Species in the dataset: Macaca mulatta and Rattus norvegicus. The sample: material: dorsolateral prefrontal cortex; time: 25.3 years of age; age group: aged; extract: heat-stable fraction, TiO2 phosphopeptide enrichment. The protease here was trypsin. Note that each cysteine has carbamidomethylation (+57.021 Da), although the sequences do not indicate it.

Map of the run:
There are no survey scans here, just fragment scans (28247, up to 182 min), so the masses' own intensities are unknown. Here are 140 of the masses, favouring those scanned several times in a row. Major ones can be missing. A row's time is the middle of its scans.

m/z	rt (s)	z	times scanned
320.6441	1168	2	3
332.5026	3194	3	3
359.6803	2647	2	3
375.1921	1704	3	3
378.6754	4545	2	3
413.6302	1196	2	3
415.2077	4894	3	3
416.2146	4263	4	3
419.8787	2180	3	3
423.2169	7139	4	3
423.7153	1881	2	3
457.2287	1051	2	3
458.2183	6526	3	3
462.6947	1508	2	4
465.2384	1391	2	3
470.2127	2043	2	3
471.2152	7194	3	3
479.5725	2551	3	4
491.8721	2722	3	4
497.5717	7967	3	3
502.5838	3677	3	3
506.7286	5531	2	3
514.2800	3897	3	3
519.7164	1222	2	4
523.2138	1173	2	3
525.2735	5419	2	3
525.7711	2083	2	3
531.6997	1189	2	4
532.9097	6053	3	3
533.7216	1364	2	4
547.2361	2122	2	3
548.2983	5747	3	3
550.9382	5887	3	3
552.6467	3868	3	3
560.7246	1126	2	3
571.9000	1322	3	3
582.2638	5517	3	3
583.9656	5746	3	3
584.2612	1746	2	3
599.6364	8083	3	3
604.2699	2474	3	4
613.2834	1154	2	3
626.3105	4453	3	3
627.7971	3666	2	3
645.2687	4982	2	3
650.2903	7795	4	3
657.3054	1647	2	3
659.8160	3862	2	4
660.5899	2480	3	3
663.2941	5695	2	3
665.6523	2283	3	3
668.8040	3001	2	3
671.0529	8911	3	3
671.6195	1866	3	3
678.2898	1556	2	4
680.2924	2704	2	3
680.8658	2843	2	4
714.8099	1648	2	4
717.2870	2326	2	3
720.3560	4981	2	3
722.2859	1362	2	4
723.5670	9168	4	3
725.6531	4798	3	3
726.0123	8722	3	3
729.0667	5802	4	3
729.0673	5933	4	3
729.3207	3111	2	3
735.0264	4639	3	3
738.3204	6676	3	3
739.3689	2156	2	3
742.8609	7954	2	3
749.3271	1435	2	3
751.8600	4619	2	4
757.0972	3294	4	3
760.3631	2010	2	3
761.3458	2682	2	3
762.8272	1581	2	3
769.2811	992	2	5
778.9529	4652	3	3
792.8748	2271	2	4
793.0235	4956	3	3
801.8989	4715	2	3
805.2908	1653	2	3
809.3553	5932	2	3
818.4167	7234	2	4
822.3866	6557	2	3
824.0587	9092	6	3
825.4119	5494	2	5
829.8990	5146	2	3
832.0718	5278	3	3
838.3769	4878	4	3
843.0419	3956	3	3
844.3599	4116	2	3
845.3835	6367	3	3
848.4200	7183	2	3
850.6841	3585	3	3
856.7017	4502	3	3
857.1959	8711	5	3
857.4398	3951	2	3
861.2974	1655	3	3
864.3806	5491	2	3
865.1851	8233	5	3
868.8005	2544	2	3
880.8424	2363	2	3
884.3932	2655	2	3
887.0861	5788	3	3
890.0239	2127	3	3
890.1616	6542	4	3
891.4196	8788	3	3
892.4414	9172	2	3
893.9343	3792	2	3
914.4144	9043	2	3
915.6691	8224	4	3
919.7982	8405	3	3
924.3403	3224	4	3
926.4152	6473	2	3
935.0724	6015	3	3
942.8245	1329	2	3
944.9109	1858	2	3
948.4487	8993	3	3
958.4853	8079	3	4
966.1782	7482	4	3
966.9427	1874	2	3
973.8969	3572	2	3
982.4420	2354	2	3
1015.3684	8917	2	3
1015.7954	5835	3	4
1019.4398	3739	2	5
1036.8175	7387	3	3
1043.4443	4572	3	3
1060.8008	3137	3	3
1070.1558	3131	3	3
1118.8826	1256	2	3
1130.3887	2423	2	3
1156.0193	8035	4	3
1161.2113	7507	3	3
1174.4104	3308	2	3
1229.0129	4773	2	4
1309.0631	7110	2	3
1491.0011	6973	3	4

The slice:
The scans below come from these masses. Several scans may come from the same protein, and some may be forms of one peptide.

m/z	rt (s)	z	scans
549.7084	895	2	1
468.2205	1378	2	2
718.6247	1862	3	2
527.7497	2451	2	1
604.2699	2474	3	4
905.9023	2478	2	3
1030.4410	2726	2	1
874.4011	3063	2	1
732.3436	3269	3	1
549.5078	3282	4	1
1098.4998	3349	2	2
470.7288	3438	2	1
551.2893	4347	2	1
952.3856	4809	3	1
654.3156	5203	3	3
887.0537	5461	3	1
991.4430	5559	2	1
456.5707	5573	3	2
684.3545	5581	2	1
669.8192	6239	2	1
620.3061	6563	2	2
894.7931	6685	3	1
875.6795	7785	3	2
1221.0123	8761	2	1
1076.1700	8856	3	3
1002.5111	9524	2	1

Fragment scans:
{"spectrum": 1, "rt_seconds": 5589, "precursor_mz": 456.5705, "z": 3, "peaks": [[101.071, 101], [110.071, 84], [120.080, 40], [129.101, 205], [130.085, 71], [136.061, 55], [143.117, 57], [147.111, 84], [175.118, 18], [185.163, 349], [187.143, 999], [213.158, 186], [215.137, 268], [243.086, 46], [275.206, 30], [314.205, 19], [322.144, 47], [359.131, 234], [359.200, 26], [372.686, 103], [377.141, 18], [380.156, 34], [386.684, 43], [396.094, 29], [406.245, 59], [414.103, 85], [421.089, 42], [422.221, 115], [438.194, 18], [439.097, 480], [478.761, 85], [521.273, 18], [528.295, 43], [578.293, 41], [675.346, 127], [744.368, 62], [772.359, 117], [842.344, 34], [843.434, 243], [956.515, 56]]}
Suggested sequence: TLVLVS(ph)PGDMKK
Confidence: high, 99%
Lower-ranked matches: n/a
From: non-specific serine/threonine protein kinase (TTBK1, F6T5I5)
Marked peaks:
187.143,a2
185.163,int(LV-CO)
215.137,b2
843.434,y8-H3PO4
129.101,y1-H2O
213.158,int(LV)
675.346,y6
422.221,y8-H3PO4++
372.686,y7-H3PO4++
478.761,y9-H3PO4++
147.111,y1
130.085,y1-NH3
744.368,y7-H3PO4
406.245,y3
956.515,y9-H3PO4
528.295,y10-H3PO4++
578.293,y5
380.156,int(LVS(ph))
842.344,y7
275.206,y2
314.205,b3
521.273,y4

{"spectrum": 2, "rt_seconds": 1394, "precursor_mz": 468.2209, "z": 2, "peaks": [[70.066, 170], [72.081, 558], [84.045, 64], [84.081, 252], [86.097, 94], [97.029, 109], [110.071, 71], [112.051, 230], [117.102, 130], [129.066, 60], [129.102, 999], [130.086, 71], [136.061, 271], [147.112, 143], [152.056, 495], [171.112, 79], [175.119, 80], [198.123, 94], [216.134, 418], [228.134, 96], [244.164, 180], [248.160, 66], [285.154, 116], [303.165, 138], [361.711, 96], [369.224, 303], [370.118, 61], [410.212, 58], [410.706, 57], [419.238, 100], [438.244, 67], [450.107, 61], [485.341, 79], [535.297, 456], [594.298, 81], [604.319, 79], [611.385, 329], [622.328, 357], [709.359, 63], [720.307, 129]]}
Suggested sequence: SKSPS(ph)PPR
Confidence: high, 99%
Lower-ranked matches: n/a
From: Apoptotic chromatin condensation inducer in the nucleus (ACIN1, A0A1D5QZ94)
Marked peaks:
535.297,y5-H3PO4
216.134,b2
622.328,y6-H3PO4
369.224,y3
84.081,imm K-NH3
70.066,imm P
303.165,b3
720.307,y6
285.154,b3-H2O
198.123,b2-H2O
175.119,y1
438.244,y4-H3PO4

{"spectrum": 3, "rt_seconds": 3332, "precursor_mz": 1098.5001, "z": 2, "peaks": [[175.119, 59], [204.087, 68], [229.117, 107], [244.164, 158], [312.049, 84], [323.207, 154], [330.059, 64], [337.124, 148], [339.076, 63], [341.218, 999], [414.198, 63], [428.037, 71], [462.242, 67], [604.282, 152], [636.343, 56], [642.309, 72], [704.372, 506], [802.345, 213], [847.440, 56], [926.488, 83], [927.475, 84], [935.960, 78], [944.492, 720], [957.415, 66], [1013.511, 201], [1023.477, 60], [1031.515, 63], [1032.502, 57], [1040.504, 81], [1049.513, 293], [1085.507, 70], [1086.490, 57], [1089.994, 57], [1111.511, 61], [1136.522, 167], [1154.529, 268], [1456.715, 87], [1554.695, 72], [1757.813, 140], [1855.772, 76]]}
Suggested sequence: VELGQN(deam)GEEKS(ph)PPNASHPPK
Confidence: fairly high, 90%
Lower-ranked matches: n/a
From: RCSD domain containing 1 (RCSD1, A0A1D5R8U2)
Marked peaks:
341.218,y3
944.492,y9
1049.513,precursor-H3PO4++
1154.529,b11-H3PO4
1013.511,y10-H3PO4
244.164,y2
323.207,y3-H2O
604.282,int(PPNASH)
1757.813,b17-H3PO4
229.117,b2
1456.715,y14-H3PO4
927.475,y9-NH3
926.488,y9-H2O
1855.772,b17
642.309,b6
1554.695,y14
1085.507,b10
957.415,b9
414.198,int(LGQN(deam))
1089.994,precursor-NH3++
847.440,y8
636.343,y6

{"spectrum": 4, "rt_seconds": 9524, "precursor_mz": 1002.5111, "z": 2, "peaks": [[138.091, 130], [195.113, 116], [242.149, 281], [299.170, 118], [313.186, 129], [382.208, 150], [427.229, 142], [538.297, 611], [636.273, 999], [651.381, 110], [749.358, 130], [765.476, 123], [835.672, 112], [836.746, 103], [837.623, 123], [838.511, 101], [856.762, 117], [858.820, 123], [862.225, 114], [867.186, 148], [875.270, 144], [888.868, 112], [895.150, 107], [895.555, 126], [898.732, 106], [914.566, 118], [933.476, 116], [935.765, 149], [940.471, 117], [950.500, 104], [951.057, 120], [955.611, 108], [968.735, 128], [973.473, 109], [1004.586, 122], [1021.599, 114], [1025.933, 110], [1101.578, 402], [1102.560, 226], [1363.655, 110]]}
Suggested sequence: LQANLTFDPAALLPGAS(ph)PK
Confidence: fairly high, 90%
Lower-ranked matches: n/a
From: RCSD domain containing 1 (RCSD1, A0A1D5R8U2)
Marked peaks:
636.273,y6
538.297,y6-H3PO4
242.149,b2
427.229,b4
749.358,y7
313.186,b3
299.170,int(ANL)
933.476,y9
1363.655,y13
651.381,y7-H3PO4

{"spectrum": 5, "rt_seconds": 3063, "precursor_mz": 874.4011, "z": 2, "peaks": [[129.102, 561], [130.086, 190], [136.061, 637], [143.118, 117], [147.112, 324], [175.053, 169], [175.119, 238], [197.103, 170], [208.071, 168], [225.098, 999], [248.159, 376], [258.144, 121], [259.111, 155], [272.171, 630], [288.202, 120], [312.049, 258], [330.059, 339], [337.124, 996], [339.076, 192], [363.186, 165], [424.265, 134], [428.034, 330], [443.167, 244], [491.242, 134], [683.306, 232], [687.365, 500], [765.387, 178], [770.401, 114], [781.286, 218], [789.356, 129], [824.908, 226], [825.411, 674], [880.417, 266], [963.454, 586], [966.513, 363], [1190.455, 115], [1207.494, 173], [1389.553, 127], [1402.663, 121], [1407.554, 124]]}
Suggested sequence: AVPRPEDDT(ph)PVQDTK
Confidence: high, 99%
Lower-ranked matches: n/a
From: RCSD domain containing 1 (RCSD1, A0A1D5R8U2)
Marked peaks:
825.411,precursor-H3PO4++
963.454,b9-H3PO4
129.102,y1-H2O
687.365,y6
248.159,y2
147.112,y1
880.417,b8
130.086,y1-NH3
765.387,b7
363.186,y3
424.265,b4
491.242,y4
1402.663,b13-H3PO4
143.118,a2
770.401,y7-H3PO4

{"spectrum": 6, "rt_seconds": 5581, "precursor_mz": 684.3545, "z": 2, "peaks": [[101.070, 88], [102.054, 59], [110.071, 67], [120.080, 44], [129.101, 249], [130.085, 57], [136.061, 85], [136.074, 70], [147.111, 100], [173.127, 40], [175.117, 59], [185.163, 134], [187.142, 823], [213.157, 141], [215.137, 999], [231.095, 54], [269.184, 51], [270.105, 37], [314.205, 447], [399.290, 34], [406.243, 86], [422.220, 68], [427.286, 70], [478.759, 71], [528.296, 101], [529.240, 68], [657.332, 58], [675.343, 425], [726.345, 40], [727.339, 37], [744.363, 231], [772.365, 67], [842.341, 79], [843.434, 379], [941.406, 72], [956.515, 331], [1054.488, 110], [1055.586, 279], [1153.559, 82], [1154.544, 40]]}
Same neutral mass as scan 1, in a different charge state and at about the same time. Recurring here: scan 1's b2, b3, y1, y3, y6 and y7.
Suggested sequence: TLVLVS(ph)PGDMKK
Confidence: high, 99%
Lower-ranked matches: n/a
From: non-specific serine/threonine protein kinase (TTBK1, F6T5I5)
Marked peaks:
215.137,b2
187.142,a2
314.205,b3
675.343,y6
843.434,y8-H3PO4
956.515,y9-H3PO4
1055.586,y10-H3PO4
129.101,y1-H2O
744.363,y7-H3PO4
213.157,int(LV)
185.163,int(LV-CO)
1054.488,y9
528.296,y10-H3PO4++
147.111,y1
406.243,y3
1153.559,y10
842.341,y7
941.406,y8
478.759,y9-H3PO4++
427.286,b4
529.240,int(PGDMK)
422.220,y8-H3PO4++
657.332,y6-H2O
130.085,y1-NH3
270.105,int(PGD)
399.290,a4

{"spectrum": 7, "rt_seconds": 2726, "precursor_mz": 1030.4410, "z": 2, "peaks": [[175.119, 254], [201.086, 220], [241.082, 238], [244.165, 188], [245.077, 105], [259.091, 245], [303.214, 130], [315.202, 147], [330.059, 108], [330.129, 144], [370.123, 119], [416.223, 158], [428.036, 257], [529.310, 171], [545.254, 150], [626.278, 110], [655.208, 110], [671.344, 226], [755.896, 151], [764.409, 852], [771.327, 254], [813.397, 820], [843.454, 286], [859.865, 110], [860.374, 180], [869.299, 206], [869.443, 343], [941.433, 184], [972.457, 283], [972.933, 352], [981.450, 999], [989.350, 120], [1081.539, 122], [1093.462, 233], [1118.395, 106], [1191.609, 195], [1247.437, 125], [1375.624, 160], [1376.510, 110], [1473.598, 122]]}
Suggested sequence: RS(ph)SEDVDGQHPAQEEAPK
Confidence: low, 45%
Lower-ranked matches: RSS(ph)EDVDGQHPAQEEAPK (low, 45%)
From: RCSD domain containing 1 (RCSD1, A0A1D5R8U2)
Marked peaks under the best match:
981.450,precursor-H3PO4++
869.443,y8
771.327,b7-H3PO4
1093.462,b10-H3PO4
869.299,b7
244.165,y2
860.374,y16-NH3++
315.202,y3
330.129,int(DVD)
859.865,b16-H3PO4++
655.208,b5
626.278,int(PAQEEA)

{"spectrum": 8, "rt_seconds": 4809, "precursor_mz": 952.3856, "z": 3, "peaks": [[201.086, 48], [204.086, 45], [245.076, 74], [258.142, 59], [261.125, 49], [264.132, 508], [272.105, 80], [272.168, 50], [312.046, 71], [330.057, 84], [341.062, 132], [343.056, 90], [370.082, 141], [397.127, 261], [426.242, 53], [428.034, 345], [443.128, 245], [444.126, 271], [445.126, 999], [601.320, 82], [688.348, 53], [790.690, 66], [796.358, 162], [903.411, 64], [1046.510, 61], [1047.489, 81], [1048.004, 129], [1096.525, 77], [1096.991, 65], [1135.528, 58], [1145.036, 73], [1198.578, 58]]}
Suggested sequence: no confident match

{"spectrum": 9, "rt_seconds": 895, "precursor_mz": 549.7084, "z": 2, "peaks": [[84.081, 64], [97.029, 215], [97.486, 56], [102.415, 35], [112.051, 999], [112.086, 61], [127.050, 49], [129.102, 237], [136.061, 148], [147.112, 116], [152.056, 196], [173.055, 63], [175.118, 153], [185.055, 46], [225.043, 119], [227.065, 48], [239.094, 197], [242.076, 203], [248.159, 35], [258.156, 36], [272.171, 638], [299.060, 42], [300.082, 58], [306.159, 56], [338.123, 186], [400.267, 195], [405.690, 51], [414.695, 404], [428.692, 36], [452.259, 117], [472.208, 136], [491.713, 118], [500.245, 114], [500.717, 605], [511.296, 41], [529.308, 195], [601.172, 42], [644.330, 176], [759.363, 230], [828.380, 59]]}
Suggested sequence: GDS(ph)DDEKPR
Confidence: high, 99%
Lower-ranked matches: n/a
From: Apoptotic chromatin condensation inducer in the nucleus (ACIN1, A0A1D5QZ94)
Marked peaks:
272.171,y2
500.717,precursor-H3PO4++
414.695,y7-H3PO4++
759.363,y6
242.076,b3-H3PO4
400.267,y3
529.308,y4
644.330,y5
175.118,y1
472.208,y8-H3PO4++
84.081,imm K-NH3
173.055,b2
112.086,imm R-NH3
828.380,y7-H3PO4
601.172,b6-H3PO4
511.296,y4-H2O

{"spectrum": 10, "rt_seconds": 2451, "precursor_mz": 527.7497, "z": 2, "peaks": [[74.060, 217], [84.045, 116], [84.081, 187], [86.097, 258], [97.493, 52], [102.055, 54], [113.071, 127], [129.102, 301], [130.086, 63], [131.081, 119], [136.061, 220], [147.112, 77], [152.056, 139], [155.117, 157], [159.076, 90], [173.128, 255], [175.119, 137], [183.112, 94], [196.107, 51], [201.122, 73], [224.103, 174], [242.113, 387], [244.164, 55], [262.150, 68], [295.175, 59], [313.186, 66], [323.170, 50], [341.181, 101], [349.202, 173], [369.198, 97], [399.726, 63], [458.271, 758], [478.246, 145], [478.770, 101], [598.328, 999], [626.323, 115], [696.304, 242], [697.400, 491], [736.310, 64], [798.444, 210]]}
Suggested sequence: ASTVS(ph)APVSR
Confidence: high, 99%
Lower-ranked matches: n/a
From: Unconventional myosin-XVIIIa (MYO18A, A0A5F8A5T5)
Marked peaks:
598.328,y6-H3PO4
458.271,y4
697.400,y7-H3PO4
242.113,b3-H2O
173.128,int(TV-CO)
696.304,y6
74.060,imm T
798.444,y8-H3PO4
349.202,y7-H3PO4++
175.119,y1
131.081,a2
341.181,b4-H2O
183.112,int(TV-H2O)
159.076,b2
201.122,int(TV)
262.150,y2
399.726,y8-H3PO4++

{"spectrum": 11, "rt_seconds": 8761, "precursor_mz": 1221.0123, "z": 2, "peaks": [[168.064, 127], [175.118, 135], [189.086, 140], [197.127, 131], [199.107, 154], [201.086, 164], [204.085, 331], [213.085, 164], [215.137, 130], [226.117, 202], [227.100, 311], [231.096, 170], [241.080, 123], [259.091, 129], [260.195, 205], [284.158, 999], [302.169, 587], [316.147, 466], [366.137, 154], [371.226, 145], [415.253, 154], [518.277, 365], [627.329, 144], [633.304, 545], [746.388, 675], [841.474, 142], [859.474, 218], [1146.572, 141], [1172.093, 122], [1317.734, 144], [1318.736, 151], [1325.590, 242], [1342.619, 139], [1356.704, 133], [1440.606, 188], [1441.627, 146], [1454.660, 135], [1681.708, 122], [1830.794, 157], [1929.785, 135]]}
Suggested sequence: TSLITEEEDS(ph)TS(ph)EILDEELK
Confidence: low, 45%
Lower-ranked matches: TSLITEEEDST(ph)S(ph)EILDEELK (very low, 25%); TSLITEEEDS(ph)T(ph)SEILDEELK (very low, 25%)
From: Family with sequence similarity 169 member A (FAM169A, G7MUR4)
Marked peaks under the best match:
284.158,b3-H2O
746.388,y6
302.169,b3
633.304,y5
518.277,y4
1325.590,y11-H3PO4
859.474,y7
260.195,y2
1440.606,y12-H3PO4
231.096,int(TE)
213.085,int(TE-H2O)
415.253,b4
371.226,y3-H2O
627.329,b6-H2O
189.086,b2
197.127,int(IT-H2O)
215.137,int(IT)
259.091,int(EE)
241.080,int(EE-H2O)

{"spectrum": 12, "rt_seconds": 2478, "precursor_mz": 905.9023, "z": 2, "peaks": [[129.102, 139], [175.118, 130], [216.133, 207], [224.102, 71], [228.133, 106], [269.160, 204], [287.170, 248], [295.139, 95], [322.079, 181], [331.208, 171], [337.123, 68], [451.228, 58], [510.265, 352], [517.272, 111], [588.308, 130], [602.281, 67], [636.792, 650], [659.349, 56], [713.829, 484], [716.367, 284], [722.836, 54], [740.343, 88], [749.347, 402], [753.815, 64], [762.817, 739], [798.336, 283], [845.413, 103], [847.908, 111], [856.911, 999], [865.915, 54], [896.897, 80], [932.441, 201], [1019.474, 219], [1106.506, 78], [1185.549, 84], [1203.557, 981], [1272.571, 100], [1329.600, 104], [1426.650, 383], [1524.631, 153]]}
Suggested sequence: SKAPGS(ph)PSSSEGAAGEGVR
Confidence: high, 99%
Lower-ranked matches: n/a
From: RCSD domain containing 1 (RCSD1, A0A1D5R8U2)
Marked peaks:
856.911,precursor-H3PO4++
1203.557,y13
762.817,y16++
636.792,y14-H3PO4++
713.829,y16-H3PO4++
749.347,y17-H3PO4++
1426.650,y16-H3PO4
510.265,b6-H3PO4
716.367,y8
798.336,y17++
287.170,b3
1019.474,y11
216.133,b2
269.160,b3-H2O
932.441,y10
322.079,int(PGS(ph))
331.208,y3
1524.631,y16
588.308,y6
175.118,y1
517.272,y5
1329.600,y15-H3PO4
845.413,y9
1272.571,y14-H3PO4
1185.549,y13-H2O
896.897,precursor-H2O++
1106.506,y12
602.281,y13++
753.815,y16-H2O++
659.349,y7

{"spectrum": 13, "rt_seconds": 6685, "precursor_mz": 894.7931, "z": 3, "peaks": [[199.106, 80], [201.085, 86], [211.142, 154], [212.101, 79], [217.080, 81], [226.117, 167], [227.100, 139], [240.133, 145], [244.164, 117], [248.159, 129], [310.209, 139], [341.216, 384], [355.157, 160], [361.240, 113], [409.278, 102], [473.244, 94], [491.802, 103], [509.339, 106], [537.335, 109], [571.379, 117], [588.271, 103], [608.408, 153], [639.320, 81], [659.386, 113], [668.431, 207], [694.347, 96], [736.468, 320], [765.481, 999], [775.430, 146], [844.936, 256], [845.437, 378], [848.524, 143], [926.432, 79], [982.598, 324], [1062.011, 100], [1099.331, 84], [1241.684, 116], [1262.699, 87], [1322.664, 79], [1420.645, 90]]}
Suggested sequence: KAPLVVQPEQTASEEET(ph)PPPLLTK
Confidence: fairly high, 90%
Lower-ranked matches: n/a
From: Apoptotic chromatin condensation inducer in the nucleus (ACIN1, A0A1D5QZ94)
Marked peaks:
765.481,y7
736.468,b7
668.431,y6
355.157,int(QPE)
608.408,b6
848.524,y8-H3PO4
310.209,int(PLV)
248.159,y2
571.379,y5
361.240,y3
537.335,int(PLVVQ)
509.339,b5
409.278,int(PLVV)
1420.645,y12
1262.699,b12
1322.664,y12-H3PO4

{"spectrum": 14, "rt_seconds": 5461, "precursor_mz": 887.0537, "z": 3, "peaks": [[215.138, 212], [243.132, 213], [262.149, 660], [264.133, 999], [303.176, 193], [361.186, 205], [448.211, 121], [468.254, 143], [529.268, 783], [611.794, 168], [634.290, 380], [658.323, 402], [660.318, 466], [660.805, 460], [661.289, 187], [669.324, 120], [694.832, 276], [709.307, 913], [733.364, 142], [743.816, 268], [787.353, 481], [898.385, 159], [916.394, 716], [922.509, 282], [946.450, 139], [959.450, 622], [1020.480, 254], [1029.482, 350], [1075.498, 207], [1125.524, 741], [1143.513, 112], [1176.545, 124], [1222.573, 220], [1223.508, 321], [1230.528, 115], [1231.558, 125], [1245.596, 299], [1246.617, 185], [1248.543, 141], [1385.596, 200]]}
Suggested sequence: LES(ph)TARPSESSEEFLEEEPEQR
Confidence: low, 50%
Lower-ranked matches: LESTARPS(ph)ESSEEFLEEEPEQR (very low, 15%); LESTARPSES(ph)SEEFLEEEPEQR (very low, 10%); LEST(ph)ARPSESSEEFLEEEPEQR (very low, 10%)
From: Family with sequence similarity 169 member A (FAM169A, G7MUR4), if the peptide is right
Marked peaks under the best match:
709.307,y11-NH3++
529.268,y4
1125.524,y19++
916.394,y7
787.353,y6
1029.482,y8
243.132,b2
215.138,a2
1385.596,b13-H3PO4
303.176,y2
898.385,y7-H2O
1176.545,y9

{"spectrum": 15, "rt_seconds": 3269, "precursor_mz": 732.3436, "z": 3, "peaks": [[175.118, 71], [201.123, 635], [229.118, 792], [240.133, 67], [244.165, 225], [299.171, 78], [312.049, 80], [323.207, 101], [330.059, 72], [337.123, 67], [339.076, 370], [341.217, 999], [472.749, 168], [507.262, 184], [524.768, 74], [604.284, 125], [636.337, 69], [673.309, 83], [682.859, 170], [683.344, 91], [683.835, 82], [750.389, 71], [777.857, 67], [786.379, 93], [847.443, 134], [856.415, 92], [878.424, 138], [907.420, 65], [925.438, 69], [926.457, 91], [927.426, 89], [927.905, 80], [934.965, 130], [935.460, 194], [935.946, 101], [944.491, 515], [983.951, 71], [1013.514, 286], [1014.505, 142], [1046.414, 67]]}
Against scan 3, this peptide measures about 0.98 Da lighter. The peaks in common include scan 3's b2, y2, y3, y6, y8 and y9.
Suggested sequence: VELGQNGEEKS(ph)PPNASHPPK
Confidence: high, 99%
Lower-ranked matches: n/a
From: RCSD domain containing 1 (RCSD1, A0A1D5R8U2)
Marked peaks:
341.217,y3
229.118,b2
201.123,a2
944.491,y9
1013.514,y10-H3PO4
244.165,y2
935.460,y18-H3PO4++ isotope
507.262,y10-H3PO4++
472.749,y9++
878.424,y17-H3PO4++
847.443,y8
934.965,y18-H3PO4++
604.284,int(PPNASH)
323.207,y3-H2O
927.905,b17++
299.171,int(LGQ)
983.951,y18++
750.389,y7
636.337,y6
777.857,y14++

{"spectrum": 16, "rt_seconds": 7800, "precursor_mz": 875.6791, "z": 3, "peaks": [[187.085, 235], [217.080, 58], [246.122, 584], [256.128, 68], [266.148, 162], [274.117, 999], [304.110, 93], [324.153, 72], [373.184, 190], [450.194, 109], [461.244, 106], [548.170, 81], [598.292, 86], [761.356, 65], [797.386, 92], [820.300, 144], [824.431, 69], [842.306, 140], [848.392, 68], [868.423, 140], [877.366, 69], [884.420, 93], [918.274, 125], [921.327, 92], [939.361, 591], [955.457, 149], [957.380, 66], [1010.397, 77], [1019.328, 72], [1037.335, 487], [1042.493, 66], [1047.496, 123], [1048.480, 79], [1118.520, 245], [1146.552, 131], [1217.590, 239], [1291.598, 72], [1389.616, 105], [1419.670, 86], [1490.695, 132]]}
Suggested sequence: SWVYSPLHYSAQAPPAS(ph)DGES(ph)DT
Confidence: low, 45%
Lower-ranked matches: SWVYSPLHYSAQAPPAS(ph)DGESDT(ph) (very low, 35%); SWVYSPLHYSAQAPPASDGES(ph)DT(ph) (very low, 5%)
From: PIPK domain-containing protein (EGK_09912, G7NLV0)
Marked peaks under the best match:
274.117,b2
246.122,a2
1037.335,y10-H3PO4
373.184,b3
266.148,int(APP)
1490.695,b13
450.194,int(YSAQ)
304.110,y3-H3PO4
1419.670,b12
598.292,int(PLHYS)
548.170,int(PPAS(ph)D)
1291.598,b11
217.080,y2-H2O

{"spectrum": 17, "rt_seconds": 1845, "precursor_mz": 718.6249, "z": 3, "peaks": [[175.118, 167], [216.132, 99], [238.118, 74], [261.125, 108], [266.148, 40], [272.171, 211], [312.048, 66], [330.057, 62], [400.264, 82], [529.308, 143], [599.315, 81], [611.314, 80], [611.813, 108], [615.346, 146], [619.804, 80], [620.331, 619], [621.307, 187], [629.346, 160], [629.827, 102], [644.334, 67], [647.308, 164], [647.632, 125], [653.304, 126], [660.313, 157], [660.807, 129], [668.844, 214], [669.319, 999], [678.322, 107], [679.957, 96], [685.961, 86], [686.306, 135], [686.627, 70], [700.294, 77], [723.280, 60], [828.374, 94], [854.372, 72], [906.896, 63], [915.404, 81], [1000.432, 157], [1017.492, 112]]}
Suggested sequence: KSSS(ph)ISEEKGDS(ph)DDEKPR
Confidence: very low, 30%
Lower-ranked matches: KSS(ph)SISEEKGDS(ph)DDEKPR (very low, 30%); KSSSIS(ph)EEKGDS(ph)DDEKPR (very low, 20%); KS(ph)SSISEEKGDS(ph)DDEKPR (very low, 10%)
From: Apoptotic chromatin condensation inducer in the nucleus (ACIN1, A0A1D5QZ94)
Marked peaks under the best match:
272.171,y2
175.118,y1
1000.432,y9-H3PO4
529.308,y4
216.132,b2
685.961,precursor-H3PO4+++
400.264,y3
644.334,y5

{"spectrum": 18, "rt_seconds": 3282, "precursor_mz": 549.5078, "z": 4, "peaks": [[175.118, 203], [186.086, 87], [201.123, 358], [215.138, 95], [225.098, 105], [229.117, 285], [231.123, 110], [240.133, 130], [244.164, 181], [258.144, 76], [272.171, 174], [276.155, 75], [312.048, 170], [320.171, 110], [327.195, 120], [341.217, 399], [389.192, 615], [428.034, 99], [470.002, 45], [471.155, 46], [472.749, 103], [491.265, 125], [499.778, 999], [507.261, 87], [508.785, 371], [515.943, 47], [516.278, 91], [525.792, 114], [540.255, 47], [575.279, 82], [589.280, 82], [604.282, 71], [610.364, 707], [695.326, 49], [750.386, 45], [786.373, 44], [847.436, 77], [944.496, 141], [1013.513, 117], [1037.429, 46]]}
Same neutral mass as scan 15, at another charge and at about the same time. Recurring here: that scan's b2, y2, y3, y7, y8, y9 and y9++.
Suggested sequence: VELGQNGEEKS(ph)PPNASHPPK
Confidence: fairly high, 90%
Lower-ranked matches: n/a
From: RCSD domain containing 1 (RCSD1, A0A1D5R8U2)
Marked peaks:
341.217,y3
201.123,a2
229.117,b2
244.164,y2
944.496,y9
1013.513,y10-H3PO4
472.749,y9++
507.261,y10-H3PO4++
847.436,y8
604.282,int(PPNASH)
750.386,y7

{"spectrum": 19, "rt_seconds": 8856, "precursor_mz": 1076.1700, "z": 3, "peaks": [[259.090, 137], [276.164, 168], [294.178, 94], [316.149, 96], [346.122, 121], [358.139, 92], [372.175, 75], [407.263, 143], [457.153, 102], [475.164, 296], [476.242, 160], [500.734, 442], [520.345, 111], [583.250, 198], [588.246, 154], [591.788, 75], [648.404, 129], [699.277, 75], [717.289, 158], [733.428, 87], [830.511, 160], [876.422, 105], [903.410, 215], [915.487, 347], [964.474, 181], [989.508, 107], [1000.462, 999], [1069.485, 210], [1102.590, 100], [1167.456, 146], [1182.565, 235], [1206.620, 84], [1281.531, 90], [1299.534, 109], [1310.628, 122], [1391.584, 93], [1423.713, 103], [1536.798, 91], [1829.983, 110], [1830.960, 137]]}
Suggested sequence: SEEEIEPMEGPAPPVLIQLS(ph)PPNTDAETR
Confidence: high, 99%
Lower-ranked matches: n/a
From: Apoptotic chromatin condensation inducer in the nucleus (ACIN1, A0A1D5QZ94)
Marked peaks:
1000.462,y9
500.734,y9++
915.487,y17-H3PO4++
475.164,b4
1182.565,y11-H3PO4
903.410,y8
1069.485,y10-H3PO4
583.250,int(PMEGPA)
964.474,y17++
276.164,y2
476.242,y4
717.289,b6
588.246,b5
1167.456,y10
407.263,int(PPVL)
259.090,int(EE)
648.404,int(PPVLIQ)
1310.628,y12-H3PO4
346.122,b3
520.345,int(PPVLI)
1299.534,b12
1423.713,y13-H3PO4
457.153,b4-H2O
294.178,int(PPV)
1391.584,y12-NH3
358.139,int(EPM)
1536.798,y14-H3PO4
1281.531,b12-H2O
372.175,int(EEI)
699.277,b6-H2O
591.788,y11-H3PO4++

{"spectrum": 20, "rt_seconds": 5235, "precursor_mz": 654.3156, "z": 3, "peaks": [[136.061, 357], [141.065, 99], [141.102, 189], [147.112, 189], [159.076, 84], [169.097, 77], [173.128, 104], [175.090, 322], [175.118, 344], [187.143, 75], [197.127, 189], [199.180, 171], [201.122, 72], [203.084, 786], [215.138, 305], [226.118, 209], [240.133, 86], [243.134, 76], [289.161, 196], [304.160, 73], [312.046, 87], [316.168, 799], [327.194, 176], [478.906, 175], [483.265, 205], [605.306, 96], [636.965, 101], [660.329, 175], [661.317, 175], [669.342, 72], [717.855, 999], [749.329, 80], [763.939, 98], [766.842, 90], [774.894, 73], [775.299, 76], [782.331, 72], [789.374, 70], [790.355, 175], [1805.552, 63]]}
Suggested sequence: unassigned

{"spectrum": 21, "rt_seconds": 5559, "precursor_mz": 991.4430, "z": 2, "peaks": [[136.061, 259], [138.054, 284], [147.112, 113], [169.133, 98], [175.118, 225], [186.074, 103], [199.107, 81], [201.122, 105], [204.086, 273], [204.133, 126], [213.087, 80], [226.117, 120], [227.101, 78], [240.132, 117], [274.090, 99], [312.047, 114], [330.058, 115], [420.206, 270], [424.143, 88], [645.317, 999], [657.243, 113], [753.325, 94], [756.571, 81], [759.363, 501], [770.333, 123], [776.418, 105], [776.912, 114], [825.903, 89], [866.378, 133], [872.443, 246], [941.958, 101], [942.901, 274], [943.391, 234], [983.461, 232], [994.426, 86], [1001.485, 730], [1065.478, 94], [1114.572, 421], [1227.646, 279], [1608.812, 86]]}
Suggested sequence: DTQS(ph)NELIEINPQSEGK
Confidence: medium, 75%
Lower-ranked matches: DT(ph)QSNELIEINPQSEGK (very low, 20%)
From: Collagen alpha-1(XVI) chain (EGK_00491, G7MI77)
Marked peaks under the best match:
645.317,y6
1001.485,y9
759.363,y7
1114.572,y10
1227.646,y11
420.206,y4
872.443,y8
204.133,y2
770.333,b7-H3PO4
226.117,int(PQ)
147.112,y1
657.243,b6-H3PO4

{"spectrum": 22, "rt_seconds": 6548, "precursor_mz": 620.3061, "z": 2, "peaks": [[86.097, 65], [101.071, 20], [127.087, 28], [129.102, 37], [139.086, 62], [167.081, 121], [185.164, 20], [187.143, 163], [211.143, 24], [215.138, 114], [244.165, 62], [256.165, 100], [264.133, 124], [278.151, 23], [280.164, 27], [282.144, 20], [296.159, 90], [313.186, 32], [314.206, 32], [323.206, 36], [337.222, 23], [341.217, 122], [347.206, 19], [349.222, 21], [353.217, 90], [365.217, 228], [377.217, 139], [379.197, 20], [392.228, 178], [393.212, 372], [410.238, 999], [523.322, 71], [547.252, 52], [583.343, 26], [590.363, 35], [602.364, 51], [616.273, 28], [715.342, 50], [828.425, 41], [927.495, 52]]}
Relative to scan 1, this peptide measures about 128.09 Da lighter. Shared peaks include that scan's b2 and b3. Shifted by that mass: scan 1's y3 to 278.151 (y2 here), y6 to 547.252 (y5 here).
Suggested sequence: TLVLVS(ph)PGDMK
Confidence: high, 99%
Lower-ranked matches: n/a
From: non-specific serine/threonine protein kinase (TTBK1, F6T5I5)
Marked peaks:
187.143,a2
215.138,b2
86.097,imm L/I
927.495,y9-H3PO4
547.252,y5
715.342,y7-H3PO4
828.425,y8-H3PO4
129.102,y1-H2O
314.206,b3
616.273,y6-H3PO4
278.151,y2

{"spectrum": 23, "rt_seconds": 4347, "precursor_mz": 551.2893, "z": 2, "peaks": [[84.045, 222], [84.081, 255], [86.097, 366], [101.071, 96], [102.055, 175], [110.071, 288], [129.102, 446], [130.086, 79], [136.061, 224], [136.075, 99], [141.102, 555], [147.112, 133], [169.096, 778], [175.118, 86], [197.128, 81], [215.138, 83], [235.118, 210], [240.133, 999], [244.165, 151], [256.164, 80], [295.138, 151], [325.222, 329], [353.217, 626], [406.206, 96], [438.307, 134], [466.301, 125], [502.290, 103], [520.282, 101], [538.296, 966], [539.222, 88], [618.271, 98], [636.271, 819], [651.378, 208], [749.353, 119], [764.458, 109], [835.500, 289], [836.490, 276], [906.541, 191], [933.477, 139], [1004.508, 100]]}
Relative to scan 4, the neutral mass is about 902.44 Da lighter. The peaks in common include scan 4's y6, y7 and y9.
Suggested sequence: PAALLPGAS(ph)PK
Confidence: high, 99%
Lower-ranked matches: n/a
From: RCSD domain containing 1 (RCSD1, A0A1D5R8U2)
Marked peaks:
240.133,b3
538.296,y6-H3PO4
636.271,y6
169.096,b2
353.217,b4
141.102,a2
129.102,y1-H2O
86.097,imm L/I
325.222,a4
835.500,y9-H3PO4
84.081,imm K-NH3
651.378,y7-H3PO4
906.541,y10-H3PO4
244.165,y2
933.477,y9
438.307,a5
147.112,y1
466.301,b5
749.353,y7
764.458,y8-H3PO4
1004.508,y10
539.222,y5
256.164,int(AAL)
130.086,y1-NH3

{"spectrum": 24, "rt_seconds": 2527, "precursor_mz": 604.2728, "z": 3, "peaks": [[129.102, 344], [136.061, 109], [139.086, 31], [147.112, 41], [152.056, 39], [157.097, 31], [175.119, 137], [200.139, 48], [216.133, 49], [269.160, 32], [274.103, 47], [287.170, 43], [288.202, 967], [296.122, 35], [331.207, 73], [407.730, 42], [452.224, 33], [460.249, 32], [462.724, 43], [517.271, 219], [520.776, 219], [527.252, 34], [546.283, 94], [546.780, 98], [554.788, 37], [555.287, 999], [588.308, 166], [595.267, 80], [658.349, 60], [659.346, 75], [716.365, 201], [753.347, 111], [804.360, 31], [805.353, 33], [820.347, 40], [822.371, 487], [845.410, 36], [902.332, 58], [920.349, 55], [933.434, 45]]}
The same neutral mass as scan 12, at another charge. Recurring here: that scan's b3, y1, y3, y5, y6, y7, y8 and y9.
Suggested sequence: SKAPGS(ph)PSSSEGAAGEGVR
Confidence: low, 60%
Lower-ranked matches: SKAPGSPS(ph)SSEGAAGEGVR (very low, 15%); SKAPGSPSS(ph)SEGAAGEGVR (very low, 10%); SKAPGSPSSS(ph)EGAAGEGVR (very low, 10%)
From: RCSD domain containing 1 (RCSD1, A0A1D5R8U2)
Marked peaks under the best match:
517.271,y5
716.365,y8
588.308,y6
175.119,y1
659.346,y7
331.207,y3
216.133,b2
287.170,b3
845.410,y9
269.160,b3-H2O
460.249,y4

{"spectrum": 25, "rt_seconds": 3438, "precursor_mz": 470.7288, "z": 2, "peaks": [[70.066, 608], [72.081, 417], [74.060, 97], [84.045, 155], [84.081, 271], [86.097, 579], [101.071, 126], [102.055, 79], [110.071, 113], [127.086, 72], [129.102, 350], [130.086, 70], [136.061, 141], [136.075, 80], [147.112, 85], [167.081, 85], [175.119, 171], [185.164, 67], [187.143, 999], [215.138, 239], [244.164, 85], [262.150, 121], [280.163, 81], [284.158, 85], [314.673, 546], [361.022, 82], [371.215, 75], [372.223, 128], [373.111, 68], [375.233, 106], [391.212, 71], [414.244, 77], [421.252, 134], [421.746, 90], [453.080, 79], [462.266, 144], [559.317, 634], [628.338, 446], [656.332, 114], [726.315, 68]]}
Suggested sequence: TLS(ph)PSLSR
Confidence: high, 99%
Lower-ranked matches: n/a
From: Unconventional myosin-XVIIIa (MYO18A, A0A5F8A5T5)
Marked peaks:
187.143,a2
559.317,y5
70.066,imm P
86.097,imm L/I
314.673,y6-H3PO4++
628.338,y6-H3PO4
215.138,b2
175.119,y1
462.266,y4
262.150,y2
375.233,y3
74.060,a1
284.158,b3-H3PO4
280.163,y5++
371.215,y7-H3PO4++
726.315,y6

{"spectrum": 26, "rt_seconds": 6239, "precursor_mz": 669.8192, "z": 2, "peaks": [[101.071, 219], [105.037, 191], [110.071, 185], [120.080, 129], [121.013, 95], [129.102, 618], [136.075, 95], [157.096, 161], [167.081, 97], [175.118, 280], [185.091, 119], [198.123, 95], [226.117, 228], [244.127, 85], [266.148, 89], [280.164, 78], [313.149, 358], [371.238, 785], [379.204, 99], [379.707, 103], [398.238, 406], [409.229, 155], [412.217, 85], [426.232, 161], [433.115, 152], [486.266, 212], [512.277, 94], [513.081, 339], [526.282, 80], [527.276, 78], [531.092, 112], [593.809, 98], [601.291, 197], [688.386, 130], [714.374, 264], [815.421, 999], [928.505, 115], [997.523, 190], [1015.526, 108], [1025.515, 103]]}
Suggested sequence: SGVS(ph)ITIDDPVR
Confidence: fairly high, 95%
Lower-ranked matches: n/a
From: Apoptotic chromatin condensation inducer in the nucleus (ACIN1, A0A1D5QZ94)
Marked peaks:
815.421,y7
371.238,y3
129.102,int(GV-CO)
313.149,b4-H3PO4
175.118,y1
714.374,y6
226.117,b3-H2O
486.266,y4
601.291,y5
997.523,y9-H3PO4
426.232,b5-H3PO4
157.096,int(GV)
928.505,y8
244.127,b3
527.276,b6-H3PO4

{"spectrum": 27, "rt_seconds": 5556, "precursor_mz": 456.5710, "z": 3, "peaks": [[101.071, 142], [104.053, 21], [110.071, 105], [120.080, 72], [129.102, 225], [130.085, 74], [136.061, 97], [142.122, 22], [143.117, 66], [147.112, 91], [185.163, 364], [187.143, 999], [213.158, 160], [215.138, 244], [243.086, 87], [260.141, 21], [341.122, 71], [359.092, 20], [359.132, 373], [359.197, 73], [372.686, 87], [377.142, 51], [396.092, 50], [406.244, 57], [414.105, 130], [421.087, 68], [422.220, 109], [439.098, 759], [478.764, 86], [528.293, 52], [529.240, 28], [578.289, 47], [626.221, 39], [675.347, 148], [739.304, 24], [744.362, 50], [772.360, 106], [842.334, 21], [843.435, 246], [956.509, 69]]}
The same precursor as scan 1. The peaks in common include scan 1's b2, y1, y3, y5, y6 and y7.
Suggested sequence: TLVLVS(ph)PGDMKK
Confidence: high, 99%
Lower-ranked matches: n/a
From: non-specific serine/threonine protein kinase (TTBK1, F6T5I5)
Marked peaks:
187.143,a2
185.163,int(LV-CO)
843.435,y8-H3PO4
215.138,b2
129.102,y1-H2O
213.158,int(LV)
675.347,y6
422.220,y8-H3PO4++
147.112,y1
372.686,y7-H3PO4++
478.764,y9-H3PO4++
130.085,y1-NH3
956.509,y9-H3PO4
406.244,y3
528.293,y10-H3PO4++
744.362,y7-H3PO4
578.289,y5
529.240,int(PGDMK)
842.334,y7
104.053,imm M
260.141,int(MK)

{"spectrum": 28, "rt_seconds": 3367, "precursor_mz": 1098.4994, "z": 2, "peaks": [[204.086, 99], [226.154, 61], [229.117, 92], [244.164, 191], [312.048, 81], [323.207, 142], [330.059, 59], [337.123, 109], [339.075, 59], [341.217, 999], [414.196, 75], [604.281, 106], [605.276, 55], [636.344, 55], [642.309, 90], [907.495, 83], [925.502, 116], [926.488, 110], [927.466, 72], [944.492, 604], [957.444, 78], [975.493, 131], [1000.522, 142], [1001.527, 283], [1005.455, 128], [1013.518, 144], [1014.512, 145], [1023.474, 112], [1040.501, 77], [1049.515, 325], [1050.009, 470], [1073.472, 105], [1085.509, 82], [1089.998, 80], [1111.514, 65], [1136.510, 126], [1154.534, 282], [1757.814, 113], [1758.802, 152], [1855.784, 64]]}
Same precursor as scan 3. Shared peaks include scan 3's b2, b6, b10, b17, y2, y3, y6 and y9.
Suggested sequence: VELGQN(deam)GEEKS(ph)PPNASHPPK
Confidence: fairly high, 85%
Lower-ranked matches: n/a
From: RCSD domain containing 1 (RCSD1, A0A1D5R8U2)
Marked peaks:
341.217,y3
944.492,y9
1050.009,precursor-H3PO4++ isotope
1049.515,precursor-H3PO4++
1154.534,b11-H3PO4
244.164,y2
1013.518,y10-H3PO4
323.207,y3-H2O
1757.814,b17-H3PO4
926.488,y9-H2O
604.281,int(PPNASH)
229.117,b2
642.309,b6
1085.509,b10
414.196,int(LGQN(deam))
927.466,y9-NH3
1855.784,b17
226.154,y2-H2O
636.344,y6

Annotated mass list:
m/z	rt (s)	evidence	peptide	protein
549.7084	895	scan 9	GDS(ph)DDEKPR	ACIN1
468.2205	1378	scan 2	SKSPS(ph)PPR	ACIN1
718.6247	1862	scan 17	KSSS(ph)ISEEKGDS(ph)DDEKPR (site uncertain)	ACIN1
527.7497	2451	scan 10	ASTVS(ph)APVSR	MYO18A
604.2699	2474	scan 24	SKAPGS(ph)PSSSEGAAGEGVR (site uncertain)	RCSD1
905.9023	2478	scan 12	SKAPGS(ph)PSSSEGAAGEGVR	RCSD1
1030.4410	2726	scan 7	RS(ph)SEDVDGQHPAQEEAPK (site uncertain)	RCSD1
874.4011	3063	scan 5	AVPRPEDDT(ph)PVQDTK	RCSD1
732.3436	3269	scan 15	VELGQNGEEKS(ph)PPNASHPPK	RCSD1
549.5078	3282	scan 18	VELGQNGEEKS(ph)PPNASHPPK	RCSD1
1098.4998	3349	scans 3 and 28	VELGQN(deam)GEEKS(ph)PPNASHPPK	RCSD1
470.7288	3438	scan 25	TLS(ph)PSLSR	MYO18A
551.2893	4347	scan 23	PAALLPGAS(ph)PK	RCSD1
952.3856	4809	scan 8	unassigned	-
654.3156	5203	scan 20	unassigned	-
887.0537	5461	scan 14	LES(ph)TARPSESSEEFLEEEPEQR (uncertain)	FAM169A, if the peptide is right
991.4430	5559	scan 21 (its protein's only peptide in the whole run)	DTQS(ph)NELIEINPQSEGK (site uncertain)	Collagen alpha-1(XVI) chain (G7MI77) (rests on one peptide)
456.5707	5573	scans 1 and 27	TLVLVS(ph)PGDMKK	TTBK1
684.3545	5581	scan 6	TLVLVS(ph)PGDMKK	TTBK1
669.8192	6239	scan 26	SGVS(ph)ITIDDPVR	ACIN1
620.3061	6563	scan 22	TLVLVS(ph)PGDMK	TTBK1
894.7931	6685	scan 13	KAPLVVQPEQTASEEET(ph)PPPLLTK	ACIN1
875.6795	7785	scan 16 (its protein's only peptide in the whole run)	SWVYSPLHYSAQAPPAS(ph)DGES(ph)DT (site uncertain)	PIPK domain-containing protein (G7NLV0) (rests on one peptide)
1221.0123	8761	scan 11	TSLITEEEDS(ph)TS(ph)EILDEELK (site uncertain)	FAM169A
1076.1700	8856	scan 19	SEEEIEPMEGPAPPVLIQLS(ph)PPNTDAETR	ACIN1
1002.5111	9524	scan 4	LQANLTFDPAALLPGAS(ph)PK	RCSD1

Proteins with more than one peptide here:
- Scans 1, 6, 22 and 27: 2 peptides of non-specific serine/threonine protein kinase (TTBK1, F6T5I5). These scans cover residues 947-958 of its 1433 residues.
- Scans 2, 9, 13, 17, 19 and 26: 6 peptides of Apoptotic chromatin condensation inducer in the nucleus (ACIN1, A0A1D5QZ94). These scans cover residues 205-222, 383-390, 397-420, 433-461 and 986-997 of its 1340 residues.
- Scans 3, 4, 5, 7, 12, 15, 18, 23, 24 and 28: 6 peptides of RCSD domain containing 1 (RCSD1, A0A1D5R8U2). These scans cover residues 58-77, 89-107, 211-229, 266-283 and 401-415 of its 416 residues.
- Scans 10 and 25: 2 peptides of Unconventional myosin-XVIIIa (MYO18A, A0A5F8A5T5). These scans cover residues 2123-2132 and 2173-2180 of its 2439 residues.